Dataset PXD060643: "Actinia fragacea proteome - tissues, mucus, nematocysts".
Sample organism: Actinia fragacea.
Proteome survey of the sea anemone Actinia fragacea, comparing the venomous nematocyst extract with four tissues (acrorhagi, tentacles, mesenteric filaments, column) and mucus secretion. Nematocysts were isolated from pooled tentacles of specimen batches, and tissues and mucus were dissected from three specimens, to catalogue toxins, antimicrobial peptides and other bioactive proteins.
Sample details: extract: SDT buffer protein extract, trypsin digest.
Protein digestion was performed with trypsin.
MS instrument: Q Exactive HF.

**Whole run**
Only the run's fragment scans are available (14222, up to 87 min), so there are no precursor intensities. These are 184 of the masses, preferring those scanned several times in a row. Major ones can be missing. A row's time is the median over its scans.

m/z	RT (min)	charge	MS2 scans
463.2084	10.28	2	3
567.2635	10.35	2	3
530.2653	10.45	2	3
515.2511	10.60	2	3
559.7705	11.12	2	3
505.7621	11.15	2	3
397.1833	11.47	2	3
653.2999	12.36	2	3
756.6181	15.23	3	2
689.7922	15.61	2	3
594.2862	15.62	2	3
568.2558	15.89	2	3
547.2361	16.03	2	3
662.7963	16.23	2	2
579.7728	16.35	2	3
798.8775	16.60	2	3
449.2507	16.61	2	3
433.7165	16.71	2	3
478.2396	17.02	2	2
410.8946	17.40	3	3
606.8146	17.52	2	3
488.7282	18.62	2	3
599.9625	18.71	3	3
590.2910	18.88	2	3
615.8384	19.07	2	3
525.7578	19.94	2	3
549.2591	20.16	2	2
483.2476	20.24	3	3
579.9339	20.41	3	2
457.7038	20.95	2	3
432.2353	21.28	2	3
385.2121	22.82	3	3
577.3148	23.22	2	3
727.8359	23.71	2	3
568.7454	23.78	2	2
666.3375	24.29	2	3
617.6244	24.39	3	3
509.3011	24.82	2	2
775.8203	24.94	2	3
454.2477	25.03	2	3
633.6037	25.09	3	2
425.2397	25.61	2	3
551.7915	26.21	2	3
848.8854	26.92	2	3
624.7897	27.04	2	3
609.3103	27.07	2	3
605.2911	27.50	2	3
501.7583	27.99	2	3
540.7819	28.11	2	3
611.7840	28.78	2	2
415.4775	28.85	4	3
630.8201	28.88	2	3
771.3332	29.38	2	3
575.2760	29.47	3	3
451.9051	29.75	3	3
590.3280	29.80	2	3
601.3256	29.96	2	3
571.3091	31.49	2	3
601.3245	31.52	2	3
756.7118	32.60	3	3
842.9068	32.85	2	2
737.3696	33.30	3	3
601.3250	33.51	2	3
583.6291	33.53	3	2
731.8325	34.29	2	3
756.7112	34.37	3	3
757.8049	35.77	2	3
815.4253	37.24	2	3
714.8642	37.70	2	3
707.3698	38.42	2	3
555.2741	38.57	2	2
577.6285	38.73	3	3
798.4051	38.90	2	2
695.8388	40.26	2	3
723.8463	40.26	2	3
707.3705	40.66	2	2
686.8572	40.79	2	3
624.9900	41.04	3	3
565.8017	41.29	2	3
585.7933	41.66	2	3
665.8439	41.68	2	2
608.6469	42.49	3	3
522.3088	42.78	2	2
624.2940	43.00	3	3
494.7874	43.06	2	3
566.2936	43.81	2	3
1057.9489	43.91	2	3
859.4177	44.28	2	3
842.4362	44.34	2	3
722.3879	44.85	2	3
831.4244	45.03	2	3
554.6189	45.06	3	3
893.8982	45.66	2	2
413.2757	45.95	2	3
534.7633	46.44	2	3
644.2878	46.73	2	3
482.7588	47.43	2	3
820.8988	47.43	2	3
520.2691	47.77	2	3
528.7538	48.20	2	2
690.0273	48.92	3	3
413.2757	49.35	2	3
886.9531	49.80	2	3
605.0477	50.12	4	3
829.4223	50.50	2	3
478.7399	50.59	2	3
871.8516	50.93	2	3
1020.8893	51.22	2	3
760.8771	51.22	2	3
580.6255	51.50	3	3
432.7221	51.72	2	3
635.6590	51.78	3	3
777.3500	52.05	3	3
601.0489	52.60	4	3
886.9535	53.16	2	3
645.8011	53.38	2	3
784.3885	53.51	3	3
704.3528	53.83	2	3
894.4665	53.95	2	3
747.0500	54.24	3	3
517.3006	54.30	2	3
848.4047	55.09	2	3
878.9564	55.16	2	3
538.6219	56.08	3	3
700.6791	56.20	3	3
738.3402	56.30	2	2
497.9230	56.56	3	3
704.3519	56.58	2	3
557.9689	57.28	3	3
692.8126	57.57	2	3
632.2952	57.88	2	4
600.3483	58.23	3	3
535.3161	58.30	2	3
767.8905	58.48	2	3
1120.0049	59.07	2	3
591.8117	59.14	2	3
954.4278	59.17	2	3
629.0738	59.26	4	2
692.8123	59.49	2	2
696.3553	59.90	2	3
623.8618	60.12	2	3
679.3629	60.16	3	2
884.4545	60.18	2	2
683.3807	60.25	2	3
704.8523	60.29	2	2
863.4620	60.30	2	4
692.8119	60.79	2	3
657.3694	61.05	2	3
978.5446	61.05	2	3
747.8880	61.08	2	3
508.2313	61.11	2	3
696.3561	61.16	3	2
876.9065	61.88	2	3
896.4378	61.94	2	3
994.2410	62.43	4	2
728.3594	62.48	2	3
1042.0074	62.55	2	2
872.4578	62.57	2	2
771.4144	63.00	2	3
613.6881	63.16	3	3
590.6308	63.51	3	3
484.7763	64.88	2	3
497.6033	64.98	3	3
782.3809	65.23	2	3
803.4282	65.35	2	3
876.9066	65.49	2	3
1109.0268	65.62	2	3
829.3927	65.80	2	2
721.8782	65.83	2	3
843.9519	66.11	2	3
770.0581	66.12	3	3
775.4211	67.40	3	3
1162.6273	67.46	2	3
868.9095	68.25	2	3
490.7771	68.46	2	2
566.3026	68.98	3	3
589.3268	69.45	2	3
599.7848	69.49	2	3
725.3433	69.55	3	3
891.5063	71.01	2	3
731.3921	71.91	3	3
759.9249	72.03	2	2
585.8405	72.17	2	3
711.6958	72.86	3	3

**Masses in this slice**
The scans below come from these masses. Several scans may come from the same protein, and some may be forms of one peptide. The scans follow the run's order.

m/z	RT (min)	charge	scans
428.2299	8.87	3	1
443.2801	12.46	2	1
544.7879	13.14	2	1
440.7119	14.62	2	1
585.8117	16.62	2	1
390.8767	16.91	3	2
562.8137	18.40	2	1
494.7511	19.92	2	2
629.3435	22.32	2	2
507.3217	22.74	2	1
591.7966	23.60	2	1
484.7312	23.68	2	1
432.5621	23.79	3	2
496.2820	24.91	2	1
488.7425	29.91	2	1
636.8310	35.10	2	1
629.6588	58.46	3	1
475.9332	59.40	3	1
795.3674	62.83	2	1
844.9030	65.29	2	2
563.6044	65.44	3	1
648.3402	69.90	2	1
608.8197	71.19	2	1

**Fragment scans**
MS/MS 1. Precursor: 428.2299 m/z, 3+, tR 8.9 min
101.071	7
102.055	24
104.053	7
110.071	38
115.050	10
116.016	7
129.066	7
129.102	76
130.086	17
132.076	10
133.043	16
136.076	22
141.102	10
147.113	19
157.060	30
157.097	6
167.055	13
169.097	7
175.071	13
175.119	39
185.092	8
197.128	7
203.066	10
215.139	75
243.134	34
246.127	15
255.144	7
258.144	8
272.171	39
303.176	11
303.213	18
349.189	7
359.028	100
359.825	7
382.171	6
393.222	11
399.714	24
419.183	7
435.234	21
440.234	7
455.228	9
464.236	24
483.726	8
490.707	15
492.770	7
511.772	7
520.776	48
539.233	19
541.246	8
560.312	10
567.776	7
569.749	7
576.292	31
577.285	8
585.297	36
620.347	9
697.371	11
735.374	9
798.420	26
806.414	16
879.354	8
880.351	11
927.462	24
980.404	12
Top hit: IEIETHRQEK
Assignment confidence: 99%
Lower-ranked matches: nothing close
From: Major antigen-like (LOC116302485, A0A6P8ILG1, Actinia tenebrosa)
What each peak is: 101.071 immonium Q, 102.055 immonium E, 110.071 immonium H, 129.102 y1-H2O, 130.086 y1-NH3, 147.113 y1, 215.139 a2, 243.134 b2, 258.144 y2-H2O, 349.189 y5^2+, 399.714 y6^2+, 440.234 b7^2+, 455.228 y7-H2O^2+, 464.236 y7^2+, 511.772 y8-H2O^2+, 520.776 y8^2+, 560.312 y4, 576.292 y9-H2O^2+, 585.297 y9^2+, 697.371 y5, 798.420 y6, 927.462 y7

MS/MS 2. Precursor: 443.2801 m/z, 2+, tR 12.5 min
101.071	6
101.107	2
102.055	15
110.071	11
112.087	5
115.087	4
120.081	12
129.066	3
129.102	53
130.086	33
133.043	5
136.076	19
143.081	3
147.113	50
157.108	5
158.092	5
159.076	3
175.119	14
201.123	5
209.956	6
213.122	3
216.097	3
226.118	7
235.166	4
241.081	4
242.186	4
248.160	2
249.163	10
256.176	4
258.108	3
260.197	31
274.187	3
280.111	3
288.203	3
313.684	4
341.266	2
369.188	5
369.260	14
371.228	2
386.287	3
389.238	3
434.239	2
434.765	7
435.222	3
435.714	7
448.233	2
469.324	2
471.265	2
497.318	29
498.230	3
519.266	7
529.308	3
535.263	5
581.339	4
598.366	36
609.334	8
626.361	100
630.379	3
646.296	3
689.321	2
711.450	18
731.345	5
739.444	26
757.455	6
Top hit: RVIQELK
Assignment confidence: 98%
Lower-ranked matches: nothing close
From: Major antigen-like (LOC116302485, A0A6P8ILG1, Actinia tenebrosa)
What each peak is: 101.071 immonium Q, 101.107 immonium K, 102.055 immonium E, 112.087 immonium R-NH3, 129.102 y1-H2O, 130.086 y1-NH3, 147.113 y1, 242.186 y2-H2O, 249.163 b4^2+, 256.176 b2, 258.108 internal QE, 260.197 y2, 313.684 b5^2+, 341.266 a3, 369.260 b3, 371.228 y3-H2O, 389.238 y3, 434.765 precursor-NH3^2+, 469.324 a4, 497.318 b4, 598.366 a5, 609.334 b5-NH3, 626.361 b5, 630.379 y5, 711.450 a6, 739.444 b6

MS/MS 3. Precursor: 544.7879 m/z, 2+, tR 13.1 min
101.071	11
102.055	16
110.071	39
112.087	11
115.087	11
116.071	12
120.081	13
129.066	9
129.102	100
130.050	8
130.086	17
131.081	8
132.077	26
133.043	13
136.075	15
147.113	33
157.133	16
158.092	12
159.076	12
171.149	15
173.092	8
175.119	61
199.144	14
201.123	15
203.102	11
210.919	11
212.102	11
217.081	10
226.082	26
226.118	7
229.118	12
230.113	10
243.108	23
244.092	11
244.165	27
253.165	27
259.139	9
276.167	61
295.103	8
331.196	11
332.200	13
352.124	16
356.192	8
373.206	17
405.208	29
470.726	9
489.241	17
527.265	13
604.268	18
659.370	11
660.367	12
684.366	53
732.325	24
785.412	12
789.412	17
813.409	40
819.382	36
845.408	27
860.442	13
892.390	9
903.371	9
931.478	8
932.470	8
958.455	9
Top hit: LRGELDETR
Assignment confidence: 99%
Lower-ranked matches: nothing close
From: Major antigen-like (LOC116302485, A0A6P8ILG1, Actinia tenebrosa)
What each peak is: 102.055 immonium E, 112.087 immonium R-NH3, 158.092 y1-NH3, 175.119 y1, 253.165 b2-NH3, 259.139 y2-NH3, 276.167 y2, 405.208 y3, 684.366 b6, 785.412 a7, 813.409 b7, 819.382 y7, 958.455 y8-NH3

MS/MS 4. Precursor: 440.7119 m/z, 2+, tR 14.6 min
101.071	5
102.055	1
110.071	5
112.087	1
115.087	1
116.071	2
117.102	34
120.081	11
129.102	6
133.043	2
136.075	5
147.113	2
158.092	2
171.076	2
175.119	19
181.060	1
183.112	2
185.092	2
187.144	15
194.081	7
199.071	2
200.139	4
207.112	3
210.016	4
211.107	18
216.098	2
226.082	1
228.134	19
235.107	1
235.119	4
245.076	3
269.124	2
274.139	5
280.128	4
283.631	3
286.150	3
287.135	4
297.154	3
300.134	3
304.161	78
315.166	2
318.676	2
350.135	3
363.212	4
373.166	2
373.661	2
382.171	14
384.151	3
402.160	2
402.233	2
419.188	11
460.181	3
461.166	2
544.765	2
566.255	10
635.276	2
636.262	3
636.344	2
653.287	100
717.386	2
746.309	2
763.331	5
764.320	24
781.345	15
Top hit: VQSFDER
Assignment confidence: 99%
Lower-ranked matches: nothing close
From: Major antigen-like (LOC116302485, A0A6P8ILG1, Actinia tenebrosa)
What each peak is: 101.071 immonium Q, 102.055 immonium E, 112.087 immonium R-NH3, 120.081 immonium F, 158.092 y1-NH3, 175.119 y1, 200.139 a2, 207.112 internal SF-CO, 211.107 b2-NH3, 216.098 internal QS, 228.134 b2, 235.107 internal SF, 245.076 internal DE, 283.631 y4^2+, 286.150 y2-H2O, 287.135 y2-NH3, 297.154 b3-H2O, 304.161 y2, 315.166 b3, 350.135 internal SFD, 382.171 y6-H2O^2+, 402.160 y3-NH3, 419.188 y3, 566.255 y4, 635.276 y5-H2O, 636.262 y5-NH3, 653.287 y5, 763.331 y6-H2O, 764.320 y6-NH3, 781.345 y6

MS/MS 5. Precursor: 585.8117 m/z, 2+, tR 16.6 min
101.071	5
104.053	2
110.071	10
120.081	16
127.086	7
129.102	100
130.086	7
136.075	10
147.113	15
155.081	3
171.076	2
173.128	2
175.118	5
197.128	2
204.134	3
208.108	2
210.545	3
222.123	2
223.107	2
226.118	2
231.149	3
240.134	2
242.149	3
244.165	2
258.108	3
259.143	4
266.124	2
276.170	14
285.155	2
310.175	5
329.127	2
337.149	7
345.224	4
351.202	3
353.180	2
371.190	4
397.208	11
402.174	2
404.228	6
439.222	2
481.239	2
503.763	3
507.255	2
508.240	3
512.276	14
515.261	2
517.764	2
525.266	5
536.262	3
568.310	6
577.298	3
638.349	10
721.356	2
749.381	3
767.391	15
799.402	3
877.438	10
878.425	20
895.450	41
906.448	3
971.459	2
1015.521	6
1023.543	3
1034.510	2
Top hit: FKQELQSYK
Assignment confidence: 99%
Lower-ranked matches: nothing close
From: Major antigen-like (LOC116302485, A0A6P8ILG1, Actinia tenebrosa)
What each peak is: 101.071 immonium Q, 120.081 immonium F, 129.102 y1-H2O, 130.086 y1-NH3, 136.075 immonium Y, 147.113 y1, 242.149 internal LQ, 258.108 internal QE, 259.143 b2-NH3, 276.170 b2, 310.175 y2, 353.180 internal QEL-H2O, 371.190 internal QEL, 397.208 y3, 404.228 b3, 439.222 y7-H2O^2+, 507.255 y4-H2O, 508.240 y4-NH3, 512.276 y8^2+, 515.261 b4-H2O, 525.266 y4, 577.298 precursor-NH3^2+, 638.349 y5, 749.381 y6-H2O, 767.391 y6, 877.438 y7-H2O, 878.425 y7-NH3, 895.450 y7, 1023.543 y8

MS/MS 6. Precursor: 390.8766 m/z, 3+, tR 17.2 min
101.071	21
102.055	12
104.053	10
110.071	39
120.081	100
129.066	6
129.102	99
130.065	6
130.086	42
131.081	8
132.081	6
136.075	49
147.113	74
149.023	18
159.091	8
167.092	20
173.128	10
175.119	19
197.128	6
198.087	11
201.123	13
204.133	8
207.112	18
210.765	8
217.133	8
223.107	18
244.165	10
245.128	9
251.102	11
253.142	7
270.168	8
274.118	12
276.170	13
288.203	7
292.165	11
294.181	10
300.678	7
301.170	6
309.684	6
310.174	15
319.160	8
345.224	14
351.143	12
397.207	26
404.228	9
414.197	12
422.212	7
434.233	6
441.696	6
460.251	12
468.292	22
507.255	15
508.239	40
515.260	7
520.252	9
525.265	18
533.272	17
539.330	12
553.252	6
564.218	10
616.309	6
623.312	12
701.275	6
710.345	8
Same neutral mass as scan 5, at another charge. Shared peaks include scan 5's b2, b3, y1, y2, y3 and y4.
Top hit: FKQELQSYK
Assignment confidence: 99%
Lower-ranked matches: nothing close
From: Major antigen-like (LOC116302485, A0A6P8ILG1, Actinia tenebrosa)
What each peak is: 101.071 immonium Q, 102.055 immonium E, 120.081 immonium F, 129.102 y1-H2O, 130.086 y1-NH3, 136.075 immonium Y, 147.113 y1, 276.170 b2, 292.165 y2-H2O, 310.174 y2, 397.207 y3, 404.228 b3, 507.255 y4-H2O, 508.239 y4-NH3, 515.260 b4-H2O, 525.265 y4, 533.272 b4

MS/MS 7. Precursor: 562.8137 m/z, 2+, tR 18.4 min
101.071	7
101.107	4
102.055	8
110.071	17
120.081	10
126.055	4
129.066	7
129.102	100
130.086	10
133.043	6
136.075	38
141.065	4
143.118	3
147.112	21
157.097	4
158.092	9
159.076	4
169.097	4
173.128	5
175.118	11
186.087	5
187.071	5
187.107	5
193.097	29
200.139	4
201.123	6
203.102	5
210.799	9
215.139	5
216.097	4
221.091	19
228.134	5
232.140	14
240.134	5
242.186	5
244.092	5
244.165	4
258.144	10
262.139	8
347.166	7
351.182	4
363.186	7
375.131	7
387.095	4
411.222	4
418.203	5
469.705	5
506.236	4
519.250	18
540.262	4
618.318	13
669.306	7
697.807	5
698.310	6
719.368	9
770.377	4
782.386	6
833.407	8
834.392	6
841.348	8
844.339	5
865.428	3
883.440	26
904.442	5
Top hit: LKTLEETYK
Assignment confidence: 99%
Lower-ranked matches: nothing close
From: Major antigen-like (LOC116302485, A0A6P8ILG1, Actinia tenebrosa)
What each peak is: 101.107 immonium K, 102.055 immonium E, 129.102 y1-H2O, 130.086 y1-NH3, 136.075 immonium Y, 147.112 y1, 242.186 b2, 411.222 y3, 540.262 y4, 669.306 y5, 782.386 y6, 865.428 y7-H2O, 883.440 y7

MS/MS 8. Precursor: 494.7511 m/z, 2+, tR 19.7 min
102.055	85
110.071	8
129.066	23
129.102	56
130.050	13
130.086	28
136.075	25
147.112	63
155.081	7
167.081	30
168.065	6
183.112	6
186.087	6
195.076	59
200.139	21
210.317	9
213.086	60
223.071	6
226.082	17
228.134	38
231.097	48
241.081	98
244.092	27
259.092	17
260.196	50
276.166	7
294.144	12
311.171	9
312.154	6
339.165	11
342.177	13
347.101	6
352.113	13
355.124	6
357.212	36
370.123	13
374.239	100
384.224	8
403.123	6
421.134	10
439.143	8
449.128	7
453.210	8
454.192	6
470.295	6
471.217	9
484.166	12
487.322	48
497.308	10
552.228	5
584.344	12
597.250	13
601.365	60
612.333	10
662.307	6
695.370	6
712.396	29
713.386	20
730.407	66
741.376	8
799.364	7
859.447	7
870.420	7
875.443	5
Top hit: EEENINLK
Assignment confidence: 99%
Lower-ranked matches: nothing close
From: Major antigen-like (LOC116302485, A0A6P8ILG1, Actinia tenebrosa)
What each peak is: 102.055 a1, 129.102 y1-H2O, 130.086 y1-NH3, 147.112 y1, 200.139 internal NI-CO, 226.082 internal EN-H2O, 228.134 internal NI, 231.097 a2, 241.081 b2-H2O, 244.092 internal EN, 259.092 b2, 260.196 y2, 342.177 internal NIN, 357.212 y3-NH3, 370.123 b3-H2O, 374.239 y3, 470.295 y4-NH3, 471.217 internal ENIN, 484.166 b4-H2O, 487.322 y4, 584.344 y5-NH3, 597.250 b5-H2O, 601.365 y5, 712.396 y6-H2O, 713.386 y6-NH3, 730.407 y6, 859.447 y7

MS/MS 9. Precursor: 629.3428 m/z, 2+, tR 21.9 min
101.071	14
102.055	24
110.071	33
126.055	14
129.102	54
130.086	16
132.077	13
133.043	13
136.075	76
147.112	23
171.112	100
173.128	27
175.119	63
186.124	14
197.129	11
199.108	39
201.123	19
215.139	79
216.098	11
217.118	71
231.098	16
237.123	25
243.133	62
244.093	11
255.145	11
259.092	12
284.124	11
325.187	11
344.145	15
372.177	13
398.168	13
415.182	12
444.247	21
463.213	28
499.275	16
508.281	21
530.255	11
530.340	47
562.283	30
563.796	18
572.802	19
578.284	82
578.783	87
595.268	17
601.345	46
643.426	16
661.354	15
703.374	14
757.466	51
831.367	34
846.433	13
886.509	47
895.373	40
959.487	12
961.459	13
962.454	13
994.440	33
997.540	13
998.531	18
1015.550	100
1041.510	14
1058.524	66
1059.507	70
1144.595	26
Top hit: LEEENINLKR
Assignment confidence: 99%
Lower-ranked matches: nothing close
From: Major antigen-like (LOC116302485, A0A6P8ILG1, Actinia tenebrosa)
What each peak is: 102.055 immonium E, 175.119 y1, 215.139 a2, 243.133 b2, 372.177 b3, 499.275 y8-H2O^2+, 508.281 y8^2+, 530.340 y4, 563.796 y9-H2O^2+, 572.802 y9^2+, 643.426 y5, 757.466 y6, 886.509 y7, 997.540 y8-H2O, 998.531 y8-NH3, 1015.550 y8, 1144.595 y9

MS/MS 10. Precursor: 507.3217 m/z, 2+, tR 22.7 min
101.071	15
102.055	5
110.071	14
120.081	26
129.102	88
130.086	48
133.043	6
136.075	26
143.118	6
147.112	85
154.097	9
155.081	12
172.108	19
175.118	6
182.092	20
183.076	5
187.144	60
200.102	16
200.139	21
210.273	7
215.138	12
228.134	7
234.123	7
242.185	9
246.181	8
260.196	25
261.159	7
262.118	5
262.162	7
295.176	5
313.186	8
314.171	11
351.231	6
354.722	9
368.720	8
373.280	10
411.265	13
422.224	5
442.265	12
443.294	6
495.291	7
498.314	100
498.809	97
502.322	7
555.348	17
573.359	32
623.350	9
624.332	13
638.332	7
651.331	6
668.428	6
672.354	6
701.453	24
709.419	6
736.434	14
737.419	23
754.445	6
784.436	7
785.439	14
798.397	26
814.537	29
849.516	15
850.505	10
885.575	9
Top hit: QALKAELLK
Assignment confidence: 99%
Lower-ranked matches: nothing close
From: Major antigen-like (LOC116302485, A0A6P8ILG1, Actinia tenebrosa)
What each peak is: 101.071 a1, 102.055 immonium E, 129.102 y1-H2O, 130.086 y1-NH3, 147.112 y1, 172.108 a2, 182.092 b2-H2O, 183.076 b2-NH3, 200.102 b2, 200.139 internal KA, 242.185 y2-H2O, 260.196 y2, 295.176 b3-H2O, 313.186 b3, 314.171 internal AEL, 351.231 y6^2+, 368.720 b7-H2O^2+, 373.280 y3, 442.265 internal LKAE, 443.294 y8^2+, 495.291 b5-NH3, 498.314 precursor-H2O^2+, 498.809 precursor-NH3^2+, 502.322 y4, 555.348 y5-H2O, 573.359 y5, 623.350 b6-H2O, 624.332 b6-NH3, 701.453 y6, 736.434 b7-H2O, 737.419 b7-NH3, 754.445 b7, 814.537 y7, 849.516 b8-H2O, 850.505 b8-NH3, 885.575 y8

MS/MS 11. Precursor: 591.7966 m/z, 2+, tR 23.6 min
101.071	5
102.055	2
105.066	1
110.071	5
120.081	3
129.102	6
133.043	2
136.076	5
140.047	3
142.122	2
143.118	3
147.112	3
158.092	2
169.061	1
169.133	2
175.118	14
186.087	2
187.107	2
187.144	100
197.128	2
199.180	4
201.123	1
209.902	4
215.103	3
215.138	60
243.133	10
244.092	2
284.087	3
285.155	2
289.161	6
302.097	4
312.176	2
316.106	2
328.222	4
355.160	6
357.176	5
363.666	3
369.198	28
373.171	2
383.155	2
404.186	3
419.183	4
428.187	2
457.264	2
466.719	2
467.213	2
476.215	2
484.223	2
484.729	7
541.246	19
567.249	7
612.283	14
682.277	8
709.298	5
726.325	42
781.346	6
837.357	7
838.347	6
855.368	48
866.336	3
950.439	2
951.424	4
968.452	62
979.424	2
Top hit: TIIENAGDGHR
Assignment confidence: 99%
Lower-ranked matches: nothing close
From: Major antigen-like (LOC116302485, A0A6P8ILG1, Actinia tenebrosa)
What each peak is: 102.055 immonium E, 110.071 immonium H, 158.092 y1-NH3, 175.118 y1, 186.087 internal NA, 187.144 a2, 197.128 b2-H2O, 215.138 b2, 243.133 internal IE, 244.092 internal EN, 312.176 y2, 328.222 b3, 357.176 internal IEN, 363.666 y7^2+, 369.198 y3, 419.183 y8-H2O^2+, 428.187 y8^2+, 457.264 b4, 476.215 y9-NH3^2+, 484.223 y4, 484.729 y9^2+, 541.246 y5, 612.283 y6, 709.298 y7-NH3, 726.325 y7, 837.357 y8-H2O, 838.347 y8-NH3, 855.368 y8, 950.439 y9-H2O, 951.424 y9-NH3, 968.452 y9

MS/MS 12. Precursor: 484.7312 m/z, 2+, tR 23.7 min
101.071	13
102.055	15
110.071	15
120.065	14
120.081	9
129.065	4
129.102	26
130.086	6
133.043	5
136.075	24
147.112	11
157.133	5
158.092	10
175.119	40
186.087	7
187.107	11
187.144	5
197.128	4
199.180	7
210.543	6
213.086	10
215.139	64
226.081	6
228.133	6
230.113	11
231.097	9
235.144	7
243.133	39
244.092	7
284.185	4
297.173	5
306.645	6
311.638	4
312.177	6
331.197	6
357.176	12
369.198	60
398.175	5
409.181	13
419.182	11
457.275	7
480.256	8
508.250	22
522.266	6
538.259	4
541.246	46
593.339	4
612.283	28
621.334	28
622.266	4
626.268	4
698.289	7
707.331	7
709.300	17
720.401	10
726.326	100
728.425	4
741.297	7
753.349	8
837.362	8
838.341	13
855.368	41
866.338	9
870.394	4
Compared with scan 11, this peptide measures about 214.13 Da lighter. Shared peaks include scan 11's y1, y2, y3, y5, y6, y7 and y8. Moved by the same mass: scan 11's b4 to 243.133 (b2 here).
Top hit: IENAGDGHR
Assignment confidence: 99%
Lower-ranked matches: nothing close
From: Major antigen-like (LOC116302485, A0A6P8ILG1, Actinia tenebrosa)
What each peak is: 101.071 internal AG-CO, 102.055 immonium E, 110.071 immonium H, 129.065 internal AG, 158.092 y1-NH3, 175.119 y1, 186.087 internal NA, 215.139 a2, 226.081 internal EN-H2O, 243.133 b2, 244.092 internal EN, 306.645 y6^2+, 312.177 y2, 357.176 b3, 369.198 y3, 419.182 y8-H2O^2+, 541.246 y5, 612.283 y6, 709.300 y7-NH3, 726.326 y7, 837.362 y8-H2O, 838.341 y8-NH3, 855.368 y8

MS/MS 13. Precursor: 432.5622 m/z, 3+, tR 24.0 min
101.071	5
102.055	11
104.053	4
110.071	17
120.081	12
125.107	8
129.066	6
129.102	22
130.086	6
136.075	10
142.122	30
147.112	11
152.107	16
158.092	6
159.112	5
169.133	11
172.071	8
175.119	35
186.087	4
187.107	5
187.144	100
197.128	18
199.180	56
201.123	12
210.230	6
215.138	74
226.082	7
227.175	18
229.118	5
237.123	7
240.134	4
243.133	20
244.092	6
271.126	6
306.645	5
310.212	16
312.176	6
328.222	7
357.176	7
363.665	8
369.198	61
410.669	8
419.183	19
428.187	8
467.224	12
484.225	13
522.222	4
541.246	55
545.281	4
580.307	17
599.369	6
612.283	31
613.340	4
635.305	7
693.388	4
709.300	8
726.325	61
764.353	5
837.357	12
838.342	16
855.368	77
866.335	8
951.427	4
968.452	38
Compared with scan 11, the neutral mass is about 113.09 Da heavier. Recurring here: that scan's y4, y5, y6, y7, y7^2+, y8, y8^2+ and y9. Shifted by that mass: scan 11's b2 to 328.222 (b3 here).
Top hit: LTIIENAGDGHR
Assignment confidence: 99%
Lower-ranked matches: nothing close
From: Major antigen-like (LOC116302485, A0A6P8ILG1, Actinia tenebrosa)
What each peak is: 101.071 internal AG-CO, 102.055 immonium E, 110.071 immonium H, 129.066 internal AG, 158.092 y1-NH3, 175.119 y1, 186.087 internal NA, 187.144 a2, 197.128 b2-H2O, 199.180 internal II-CO, 215.138 b2, 226.082 internal EN-H2O, 227.175 internal II, 243.133 internal IE, 244.092 internal EN, 271.126 y5^2+, 306.645 y6^2+, 310.212 b3-H2O, 312.176 y2, 328.222 b3, 357.176 internal IEN, 363.665 y7^2+, 369.198 y3, 419.183 y8-H2O^2+, 428.187 y8^2+, 484.225 y4, 541.246 y5, 612.283 y6, 709.300 y7-NH3, 726.325 y7, 837.357 y8-H2O, 838.342 y8-NH3, 855.368 y8, 951.427 y9-NH3, 968.452 y9

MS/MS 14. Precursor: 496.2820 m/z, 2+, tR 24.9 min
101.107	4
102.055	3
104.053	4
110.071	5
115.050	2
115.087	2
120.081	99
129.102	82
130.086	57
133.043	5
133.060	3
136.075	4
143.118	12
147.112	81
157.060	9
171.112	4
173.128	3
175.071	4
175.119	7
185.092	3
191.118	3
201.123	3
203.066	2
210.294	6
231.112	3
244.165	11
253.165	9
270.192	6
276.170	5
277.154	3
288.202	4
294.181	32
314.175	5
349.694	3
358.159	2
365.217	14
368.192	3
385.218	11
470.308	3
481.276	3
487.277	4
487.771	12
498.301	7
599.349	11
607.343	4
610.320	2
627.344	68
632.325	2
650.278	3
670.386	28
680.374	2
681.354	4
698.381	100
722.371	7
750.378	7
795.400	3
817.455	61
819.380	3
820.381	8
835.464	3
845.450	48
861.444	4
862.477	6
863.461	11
Top hit: IRDLEAFK
Assignment confidence: 99%
Lower-ranked matches: nothing close
From: Major antigen-like (LOC116302485, A0A6P8ILG1, Actinia tenebrosa)
What each peak is: 101.107 immonium K, 102.055 immonium E, 120.081 immonium F, 129.102 y1-H2O, 130.086 y1-NH3, 147.112 y1, 253.165 b2-NH3, 270.192 b2, 276.170 y2-H2O, 277.154 y2-NH3, 294.181 y2, 314.175 b5^2+, 349.694 b6^2+, 358.159 internal DLE, 365.217 y3, 368.192 b3-NH3, 385.218 b3, 470.308 a4, 481.276 b4-NH3, 487.277 precursor-H2O^2+, 487.771 precursor-NH3^2+, 498.301 b4, 599.349 a5, 607.343 y5, 610.320 b5-NH3, 627.344 b5, 670.386 a6, 680.374 b6-H2O, 681.354 b6-NH3, 698.381 b6, 722.371 y6, 817.455 a7, 845.450 b7, 861.444 y7-NH3

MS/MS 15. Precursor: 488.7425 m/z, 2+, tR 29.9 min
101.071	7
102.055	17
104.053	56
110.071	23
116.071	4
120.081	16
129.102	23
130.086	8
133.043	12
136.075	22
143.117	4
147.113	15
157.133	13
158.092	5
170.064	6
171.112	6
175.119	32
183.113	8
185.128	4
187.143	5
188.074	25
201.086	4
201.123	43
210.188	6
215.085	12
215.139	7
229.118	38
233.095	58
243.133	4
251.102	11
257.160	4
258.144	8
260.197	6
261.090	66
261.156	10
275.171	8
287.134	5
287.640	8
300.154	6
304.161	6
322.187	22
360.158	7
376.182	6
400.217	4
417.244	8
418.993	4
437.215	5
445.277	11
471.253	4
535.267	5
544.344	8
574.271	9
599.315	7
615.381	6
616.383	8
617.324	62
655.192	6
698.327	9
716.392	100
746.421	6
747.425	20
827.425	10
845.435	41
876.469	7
Top hit: MEVEALER
Assignment confidence: 90%
Lower-ranked matches: nothing close
From: Major antigen-like (LOC116302485, A0A6P8ILG1, Actinia tenebrosa)
What each peak is: 102.055 immonium E, 104.053 immonium M, 157.133 internal AL-CO, 158.092 y1-NH3, 175.119 y1, 185.128 internal AL, 201.086 internal EA, 215.139 internal LE-CO, 233.095 a2, 243.133 internal LE, 261.090 b2, 287.134 y2-NH3, 300.154 internal VEA, 304.161 y2, 360.158 b3, 400.217 y3-NH3, 417.244 y3, 471.253 y4-NH3, 599.315 y5-H2O, 617.324 y5, 716.392 y6, 827.425 y7-H2O, 845.435 y7
Probably co-isolated: VEMAVGLQK, 2+, precursor 487.77. Ions: 147.113 y1, 229.118 b2, 275.171 y2, 445.277 y4, 544.344 y5, 615.381 y6, 746.421 y7

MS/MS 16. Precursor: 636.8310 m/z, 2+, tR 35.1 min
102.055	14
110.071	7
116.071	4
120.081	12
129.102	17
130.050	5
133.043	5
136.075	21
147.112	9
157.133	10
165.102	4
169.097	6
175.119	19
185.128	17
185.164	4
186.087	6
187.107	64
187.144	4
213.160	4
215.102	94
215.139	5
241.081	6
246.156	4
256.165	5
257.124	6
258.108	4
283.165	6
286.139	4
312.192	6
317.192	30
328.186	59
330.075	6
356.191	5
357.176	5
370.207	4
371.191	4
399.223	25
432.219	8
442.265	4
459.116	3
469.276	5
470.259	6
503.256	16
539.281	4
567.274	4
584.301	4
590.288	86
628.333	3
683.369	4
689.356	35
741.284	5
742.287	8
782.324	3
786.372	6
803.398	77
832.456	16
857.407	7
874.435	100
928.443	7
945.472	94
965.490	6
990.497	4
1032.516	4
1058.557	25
Top hit: DVLAANVSADAAR
Assignment confidence: 99%
Lower-ranked matches: nothing close
From: Major antigen-like (LOC116302485, A0A6P8ILG1, Actinia tenebrosa)
What each peak is: 157.133 internal LA-CO, 175.119 y1, 185.128 internal LA, 185.164 internal VL-CO, 186.087 internal AN, 187.107 a2, 213.160 internal VL, 215.102 b2, 246.156 y2, 256.165 internal LAA, 257.124 internal AAN, 258.108 internal ADA, 317.192 y3, 328.186 b3, 356.191 internal AANV, 370.207 internal LAAN, 399.223 b4, 432.219 y4, 442.265 a5, 470.259 b5, 503.256 y5, 567.274 b6-NH3, 584.301 b6, 590.288 y6, 683.369 b7, 689.356 y7, 786.372 y8-NH3, 803.398 y8, 857.407 y9-NH3, 874.435 y9, 928.443 y10-NH3, 945.472 y10, 1058.557 y11

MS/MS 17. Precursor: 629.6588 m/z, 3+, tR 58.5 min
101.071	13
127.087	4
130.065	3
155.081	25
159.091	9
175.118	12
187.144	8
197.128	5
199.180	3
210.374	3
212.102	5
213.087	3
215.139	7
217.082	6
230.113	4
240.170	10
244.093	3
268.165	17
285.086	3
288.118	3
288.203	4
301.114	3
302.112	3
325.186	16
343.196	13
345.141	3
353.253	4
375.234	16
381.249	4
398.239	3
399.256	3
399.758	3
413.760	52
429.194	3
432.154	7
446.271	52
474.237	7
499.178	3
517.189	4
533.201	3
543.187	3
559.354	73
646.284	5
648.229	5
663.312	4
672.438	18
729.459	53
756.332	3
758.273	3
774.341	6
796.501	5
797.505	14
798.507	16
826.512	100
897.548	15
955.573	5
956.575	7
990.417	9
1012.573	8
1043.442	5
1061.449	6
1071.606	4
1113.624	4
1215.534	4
Top hit: unidentified

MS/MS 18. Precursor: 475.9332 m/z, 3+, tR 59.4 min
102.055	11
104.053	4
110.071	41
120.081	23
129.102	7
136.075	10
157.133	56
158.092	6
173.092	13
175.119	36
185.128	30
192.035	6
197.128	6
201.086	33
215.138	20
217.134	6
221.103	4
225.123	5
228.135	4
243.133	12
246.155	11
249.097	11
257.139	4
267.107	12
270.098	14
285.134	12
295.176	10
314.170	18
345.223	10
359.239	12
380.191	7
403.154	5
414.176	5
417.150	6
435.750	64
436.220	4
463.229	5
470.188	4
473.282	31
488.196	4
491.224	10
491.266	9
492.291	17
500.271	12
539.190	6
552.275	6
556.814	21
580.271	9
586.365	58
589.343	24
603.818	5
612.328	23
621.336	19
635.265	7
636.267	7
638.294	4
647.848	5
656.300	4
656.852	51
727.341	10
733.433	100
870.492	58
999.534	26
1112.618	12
Top hit: IAELEHFLNLAR
Assignment confidence: 99%
Lower-ranked matches: nothing close
From: Major antigen-like (LOC116302485, A0A6P8ILG1, Actinia tenebrosa)
What each peak is: 102.055 immonium E, 110.071 immonium H, 120.081 immonium F, 157.133 a2, 158.092 y1-NH3, 173.092 internal AE-CO, 175.119 y1, 185.128 b2, 201.086 internal AE, 215.138 internal EL-CO, 225.123 internal EL-H2O, 228.135 internal LN, 243.133 internal EL, 246.155 y2, 249.097 internal EH-H2O, 257.139 internal HF-CO, 267.107 internal EH, 285.134 internal HF, 314.170 b3, 359.239 y3, 380.191 internal LEH, 414.176 internal EHF, 435.750 y7^2+, 473.282 y4, 491.266 y8-H2O^2+, 500.271 y8^2+, 556.814 y9^2+, 586.365 y5, 612.328 y10-H2O^2+, 621.336 y10^2+, 647.848 y11-H2O^2+, 656.852 y11^2+, 733.433 y6, 870.492 y7, 999.534 y8, 1112.618 y9

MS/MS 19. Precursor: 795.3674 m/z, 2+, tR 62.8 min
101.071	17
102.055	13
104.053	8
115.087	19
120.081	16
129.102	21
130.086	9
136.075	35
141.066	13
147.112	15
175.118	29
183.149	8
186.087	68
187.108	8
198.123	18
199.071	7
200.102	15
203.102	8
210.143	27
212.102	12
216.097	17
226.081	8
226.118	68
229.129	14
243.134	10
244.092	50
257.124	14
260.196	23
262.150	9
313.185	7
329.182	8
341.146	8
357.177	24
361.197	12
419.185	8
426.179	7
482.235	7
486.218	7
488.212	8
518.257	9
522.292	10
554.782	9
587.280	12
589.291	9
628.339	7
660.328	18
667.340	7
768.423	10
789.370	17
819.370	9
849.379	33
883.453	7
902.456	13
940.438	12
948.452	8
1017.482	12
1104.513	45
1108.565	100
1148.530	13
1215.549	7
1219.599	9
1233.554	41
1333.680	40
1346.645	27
Top hit: NELESDLEAAVEDR
Assignment confidence: 99%
Lower-ranked matches: nothing close
From: Major antigen-like (LOC116302485, A0A6P8ILG1, Actinia tenebrosa)
What each peak is: 102.055 immonium E, 175.118 y1, 216.097 a2, 226.081 b2-H2O, 244.092 b2, 329.182 a3, 357.177 b3, 419.185 y3, 486.218 b4, 518.257 y4, 589.291 y5, 660.328 y6, 789.370 y7, 902.456 y8, 1017.482 y9, 1104.513 y10, 1215.549 y11-H2O, 1233.554 y11, 1346.645 y12

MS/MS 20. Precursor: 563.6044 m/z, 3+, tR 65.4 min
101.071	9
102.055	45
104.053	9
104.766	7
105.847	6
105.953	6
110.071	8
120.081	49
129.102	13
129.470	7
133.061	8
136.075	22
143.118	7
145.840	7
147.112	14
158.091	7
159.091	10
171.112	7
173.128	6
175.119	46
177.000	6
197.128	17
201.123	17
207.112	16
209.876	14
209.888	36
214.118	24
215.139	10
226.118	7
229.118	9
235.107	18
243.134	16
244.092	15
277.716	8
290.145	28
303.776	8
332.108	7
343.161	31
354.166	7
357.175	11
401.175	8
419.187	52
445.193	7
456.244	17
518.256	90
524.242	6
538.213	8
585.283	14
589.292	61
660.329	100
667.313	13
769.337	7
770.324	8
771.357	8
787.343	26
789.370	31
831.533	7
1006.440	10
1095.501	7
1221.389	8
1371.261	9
Against scan 19, this peptide measures about 99.07 Da heavier. Shared peaks include that scan's y1, y3, y4, y5, y6 and y7. Shifted by that mass: that scan's b2 to 343.161 (b3 here), b3 to 456.244 (b4 here), b4 to 585.283 (b5 here).
Top hit: VNELESDLEAAVEDR
Assignment confidence: 99%
Lower-ranked matches: nothing close
From: Major antigen-like (LOC116302485, A0A6P8ILG1, Actinia tenebrosa)
What each peak is: 102.055 immonium E, 143.118 internal AV-CO, 158.091 y1-NH3, 171.112 internal AV, 175.119 y1, 201.123 internal DL-CO, 214.118 b2, 215.139 internal EL-CO, 229.118 internal DL, 243.134 internal EL, 244.092 internal NE, 290.145 y2, 332.108 internal ESD, 343.161 b3, 357.175 internal NEL, 401.175 y3-H2O, 419.187 y3, 445.193 internal LESD, 456.244 b4, 518.256 y4, 585.283 b5, 589.292 y5, 660.329 y6, 769.337 b7-H2O, 770.324 b7-NH3, 771.357 y7-H2O, 787.343 b7, 789.370 y7

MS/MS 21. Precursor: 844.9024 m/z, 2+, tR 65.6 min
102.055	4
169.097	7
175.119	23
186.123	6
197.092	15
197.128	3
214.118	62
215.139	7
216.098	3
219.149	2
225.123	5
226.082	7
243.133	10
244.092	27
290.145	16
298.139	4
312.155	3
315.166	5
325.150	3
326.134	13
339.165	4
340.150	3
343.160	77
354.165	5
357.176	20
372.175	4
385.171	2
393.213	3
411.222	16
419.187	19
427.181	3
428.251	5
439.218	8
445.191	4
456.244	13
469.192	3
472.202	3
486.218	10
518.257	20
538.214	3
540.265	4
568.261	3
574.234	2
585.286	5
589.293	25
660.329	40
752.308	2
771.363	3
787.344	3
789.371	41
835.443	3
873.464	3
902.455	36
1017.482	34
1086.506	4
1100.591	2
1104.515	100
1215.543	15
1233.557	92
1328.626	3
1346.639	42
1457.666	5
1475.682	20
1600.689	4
Same neutral mass as scan 20, in a different charge state and at about the same time. Recurring here: scan 20's b7, y1, y2, y3, y4, y5, y6 and y7.
Top hit: VNELESDLEAAVEDR
Assignment confidence: 99%
Lower-ranked matches: nothing close
From: Major antigen-like (LOC116302485, A0A6P8ILG1, Actinia tenebrosa)
What each peak is: 102.055 immonium E, 175.119 y1, 186.123 a2, 197.092 b2-NH3, 214.118 b2, 215.139 internal EL-CO, 216.098 internal NE-CO, 225.123 internal EL-H2O, 226.082 internal NE-H2O, 243.133 internal EL, 244.092 internal NE, 290.145 y2, 315.166 a3, 325.150 b3-H2O, 326.134 b3-NH3, 339.165 internal NEL-H2O, 343.160 b3, 354.165 internal ELE-H2O, 357.176 internal NEL, 372.175 internal ELE, 419.187 y3, 428.251 a4, 439.218 b4-NH3, 445.191 internal LESD, 456.244 b4, 486.218 internal NELE, 518.257 y4, 568.261 b5-NH3, 585.286 b5, 589.293 y5, 660.329 y6, 771.363 y7-H2O, 787.344 b7, 789.371 y7, 902.455 y8, 1017.482 y9, 1086.506 y10-H2O, 1104.515 y10, 1215.543 y11-H2O, 1233.557 y11, 1328.626 y12-H2O, 1346.639 y12, 1457.666 y13-H2O, 1475.682 y13

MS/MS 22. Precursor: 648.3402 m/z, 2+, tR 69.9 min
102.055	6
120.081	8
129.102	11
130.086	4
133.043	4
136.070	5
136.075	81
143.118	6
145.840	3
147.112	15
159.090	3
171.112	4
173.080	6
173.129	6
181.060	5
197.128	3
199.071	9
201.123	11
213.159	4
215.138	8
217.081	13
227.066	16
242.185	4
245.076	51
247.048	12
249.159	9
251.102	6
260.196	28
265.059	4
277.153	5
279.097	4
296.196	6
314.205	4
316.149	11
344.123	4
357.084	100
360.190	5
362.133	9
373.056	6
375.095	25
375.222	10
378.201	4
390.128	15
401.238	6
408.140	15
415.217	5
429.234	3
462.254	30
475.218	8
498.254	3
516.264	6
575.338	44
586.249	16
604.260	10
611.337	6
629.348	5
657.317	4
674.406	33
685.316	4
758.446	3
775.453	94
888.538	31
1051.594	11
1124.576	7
Top hit: EDYLTVLSDLK
Assignment confidence: 99%
Lower-ranked matches: nothing close
From: Major antigen-like (LOC116302485, A0A6P8ILG1, Actinia tenebrosa)
What each peak is: 102.055 a1, 129.102 y1-H2O, 130.086 y1-NH3, 136.075 immonium Y, 147.112 y1, 173.129 internal TV-CO, 197.128 internal LT-H2O, 201.123 internal TV, 213.159 internal VL, 215.138 internal LT, 217.081 a2, 227.066 b2-H2O, 242.185 y2-H2O, 245.076 b2, 249.159 internal YL-CO, 251.102 internal DY-CO, 260.196 y2, 277.153 internal YL, 279.097 internal DY, 296.196 internal LTV-H2O, 314.205 internal LTV, 316.149 internal LSD, 360.190 internal YLT-H2O, 375.222 y3, 378.201 internal YLT, 390.128 b3-H2O, 401.238 internal TVLS, 408.140 b3, 415.217 internal VLSD, 429.234 internal LSDL, 462.254 y4, 575.338 y5, 604.260 b5-H2O, 674.406 y6, 775.453 y7, 888.538 y8, 1051.594 y9

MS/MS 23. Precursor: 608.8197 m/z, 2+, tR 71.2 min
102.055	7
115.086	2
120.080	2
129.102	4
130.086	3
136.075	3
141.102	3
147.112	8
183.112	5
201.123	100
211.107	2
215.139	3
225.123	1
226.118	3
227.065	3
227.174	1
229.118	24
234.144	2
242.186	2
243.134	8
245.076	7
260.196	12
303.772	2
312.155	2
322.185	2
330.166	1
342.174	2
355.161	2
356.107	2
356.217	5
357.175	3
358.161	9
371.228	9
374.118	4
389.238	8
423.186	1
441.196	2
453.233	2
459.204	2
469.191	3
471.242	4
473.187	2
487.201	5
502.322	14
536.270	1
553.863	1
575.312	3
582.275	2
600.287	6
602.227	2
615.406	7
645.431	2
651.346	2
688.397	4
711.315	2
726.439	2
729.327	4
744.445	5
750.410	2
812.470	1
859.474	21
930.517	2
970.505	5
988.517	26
Top hit: unidentified

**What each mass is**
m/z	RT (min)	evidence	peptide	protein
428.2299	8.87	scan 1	IEIETHRQEK	Major antigen-like (A0A6P8ILG1)
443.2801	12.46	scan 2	RVIQELK	Major antigen-like (A0A6P8ILG1)
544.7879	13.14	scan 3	LRGELDETR	Major antigen-like (A0A6P8ILG1)
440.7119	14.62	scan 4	VQSFDER	Major antigen-like (A0A6P8ILG1)
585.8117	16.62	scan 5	FKQELQSYK	Major antigen-like (A0A6P8ILG1)
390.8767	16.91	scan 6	FKQELQSYK	Major antigen-like (A0A6P8ILG1)
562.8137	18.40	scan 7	LKTLEETYK	Major antigen-like (A0A6P8ILG1)
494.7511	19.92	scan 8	EEENINLK	Major antigen-like (A0A6P8ILG1)
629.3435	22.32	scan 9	LEEENINLKR	Major antigen-like (A0A6P8ILG1)
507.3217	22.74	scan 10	QALKAELLK	Major antigen-like (A0A6P8ILG1)
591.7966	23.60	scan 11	TIIENAGDGHR	Major antigen-like (A0A6P8ILG1)
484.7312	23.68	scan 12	IENAGDGHR	Major antigen-like (A0A6P8ILG1)
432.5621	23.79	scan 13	LTIIENAGDGHR	Major antigen-like (A0A6P8ILG1)
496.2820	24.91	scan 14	IRDLEAFK	Major antigen-like (A0A6P8ILG1)
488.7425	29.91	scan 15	MEVEALER	Major antigen-like (A0A6P8ILG1)
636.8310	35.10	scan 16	DVLAANVSADAAR	Major antigen-like (A0A6P8ILG1)
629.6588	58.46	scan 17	unknown	-
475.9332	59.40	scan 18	IAELEHFLNLAR	Major antigen-like (A0A6P8ILG1)
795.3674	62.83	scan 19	NELESDLEAAVEDR	Major antigen-like (A0A6P8ILG1)
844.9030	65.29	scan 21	VNELESDLEAAVEDR	Major antigen-like (A0A6P8ILG1)
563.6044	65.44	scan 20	VNELESDLEAAVEDR	Major antigen-like (A0A6P8ILG1)
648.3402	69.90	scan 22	EDYLTVLSDLK	Major antigen-like (A0A6P8ILG1)
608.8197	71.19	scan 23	unknown	-

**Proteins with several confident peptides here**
- Scans 1, 2, 3, 4, 5, 6, 7, 8, 9, 10, 11, 12, 13, 14, 15, 16, 18, 19, 20, 21 and 22: 19 peptides of Major antigen-like (LOC116302485, A0A6P8ILG1, Actinia tenebrosa). These scans cover residues 866-872, 922-936, 1033-1045, 1123-1133, 1188-1196, 1247-1255, 1286-1293, 1301-1309, 1361-1368, 1566-1577, 1583-1592, 1706-1712, 1822-1830, 1917-1928 and 2006-2015 of its 2835 residues.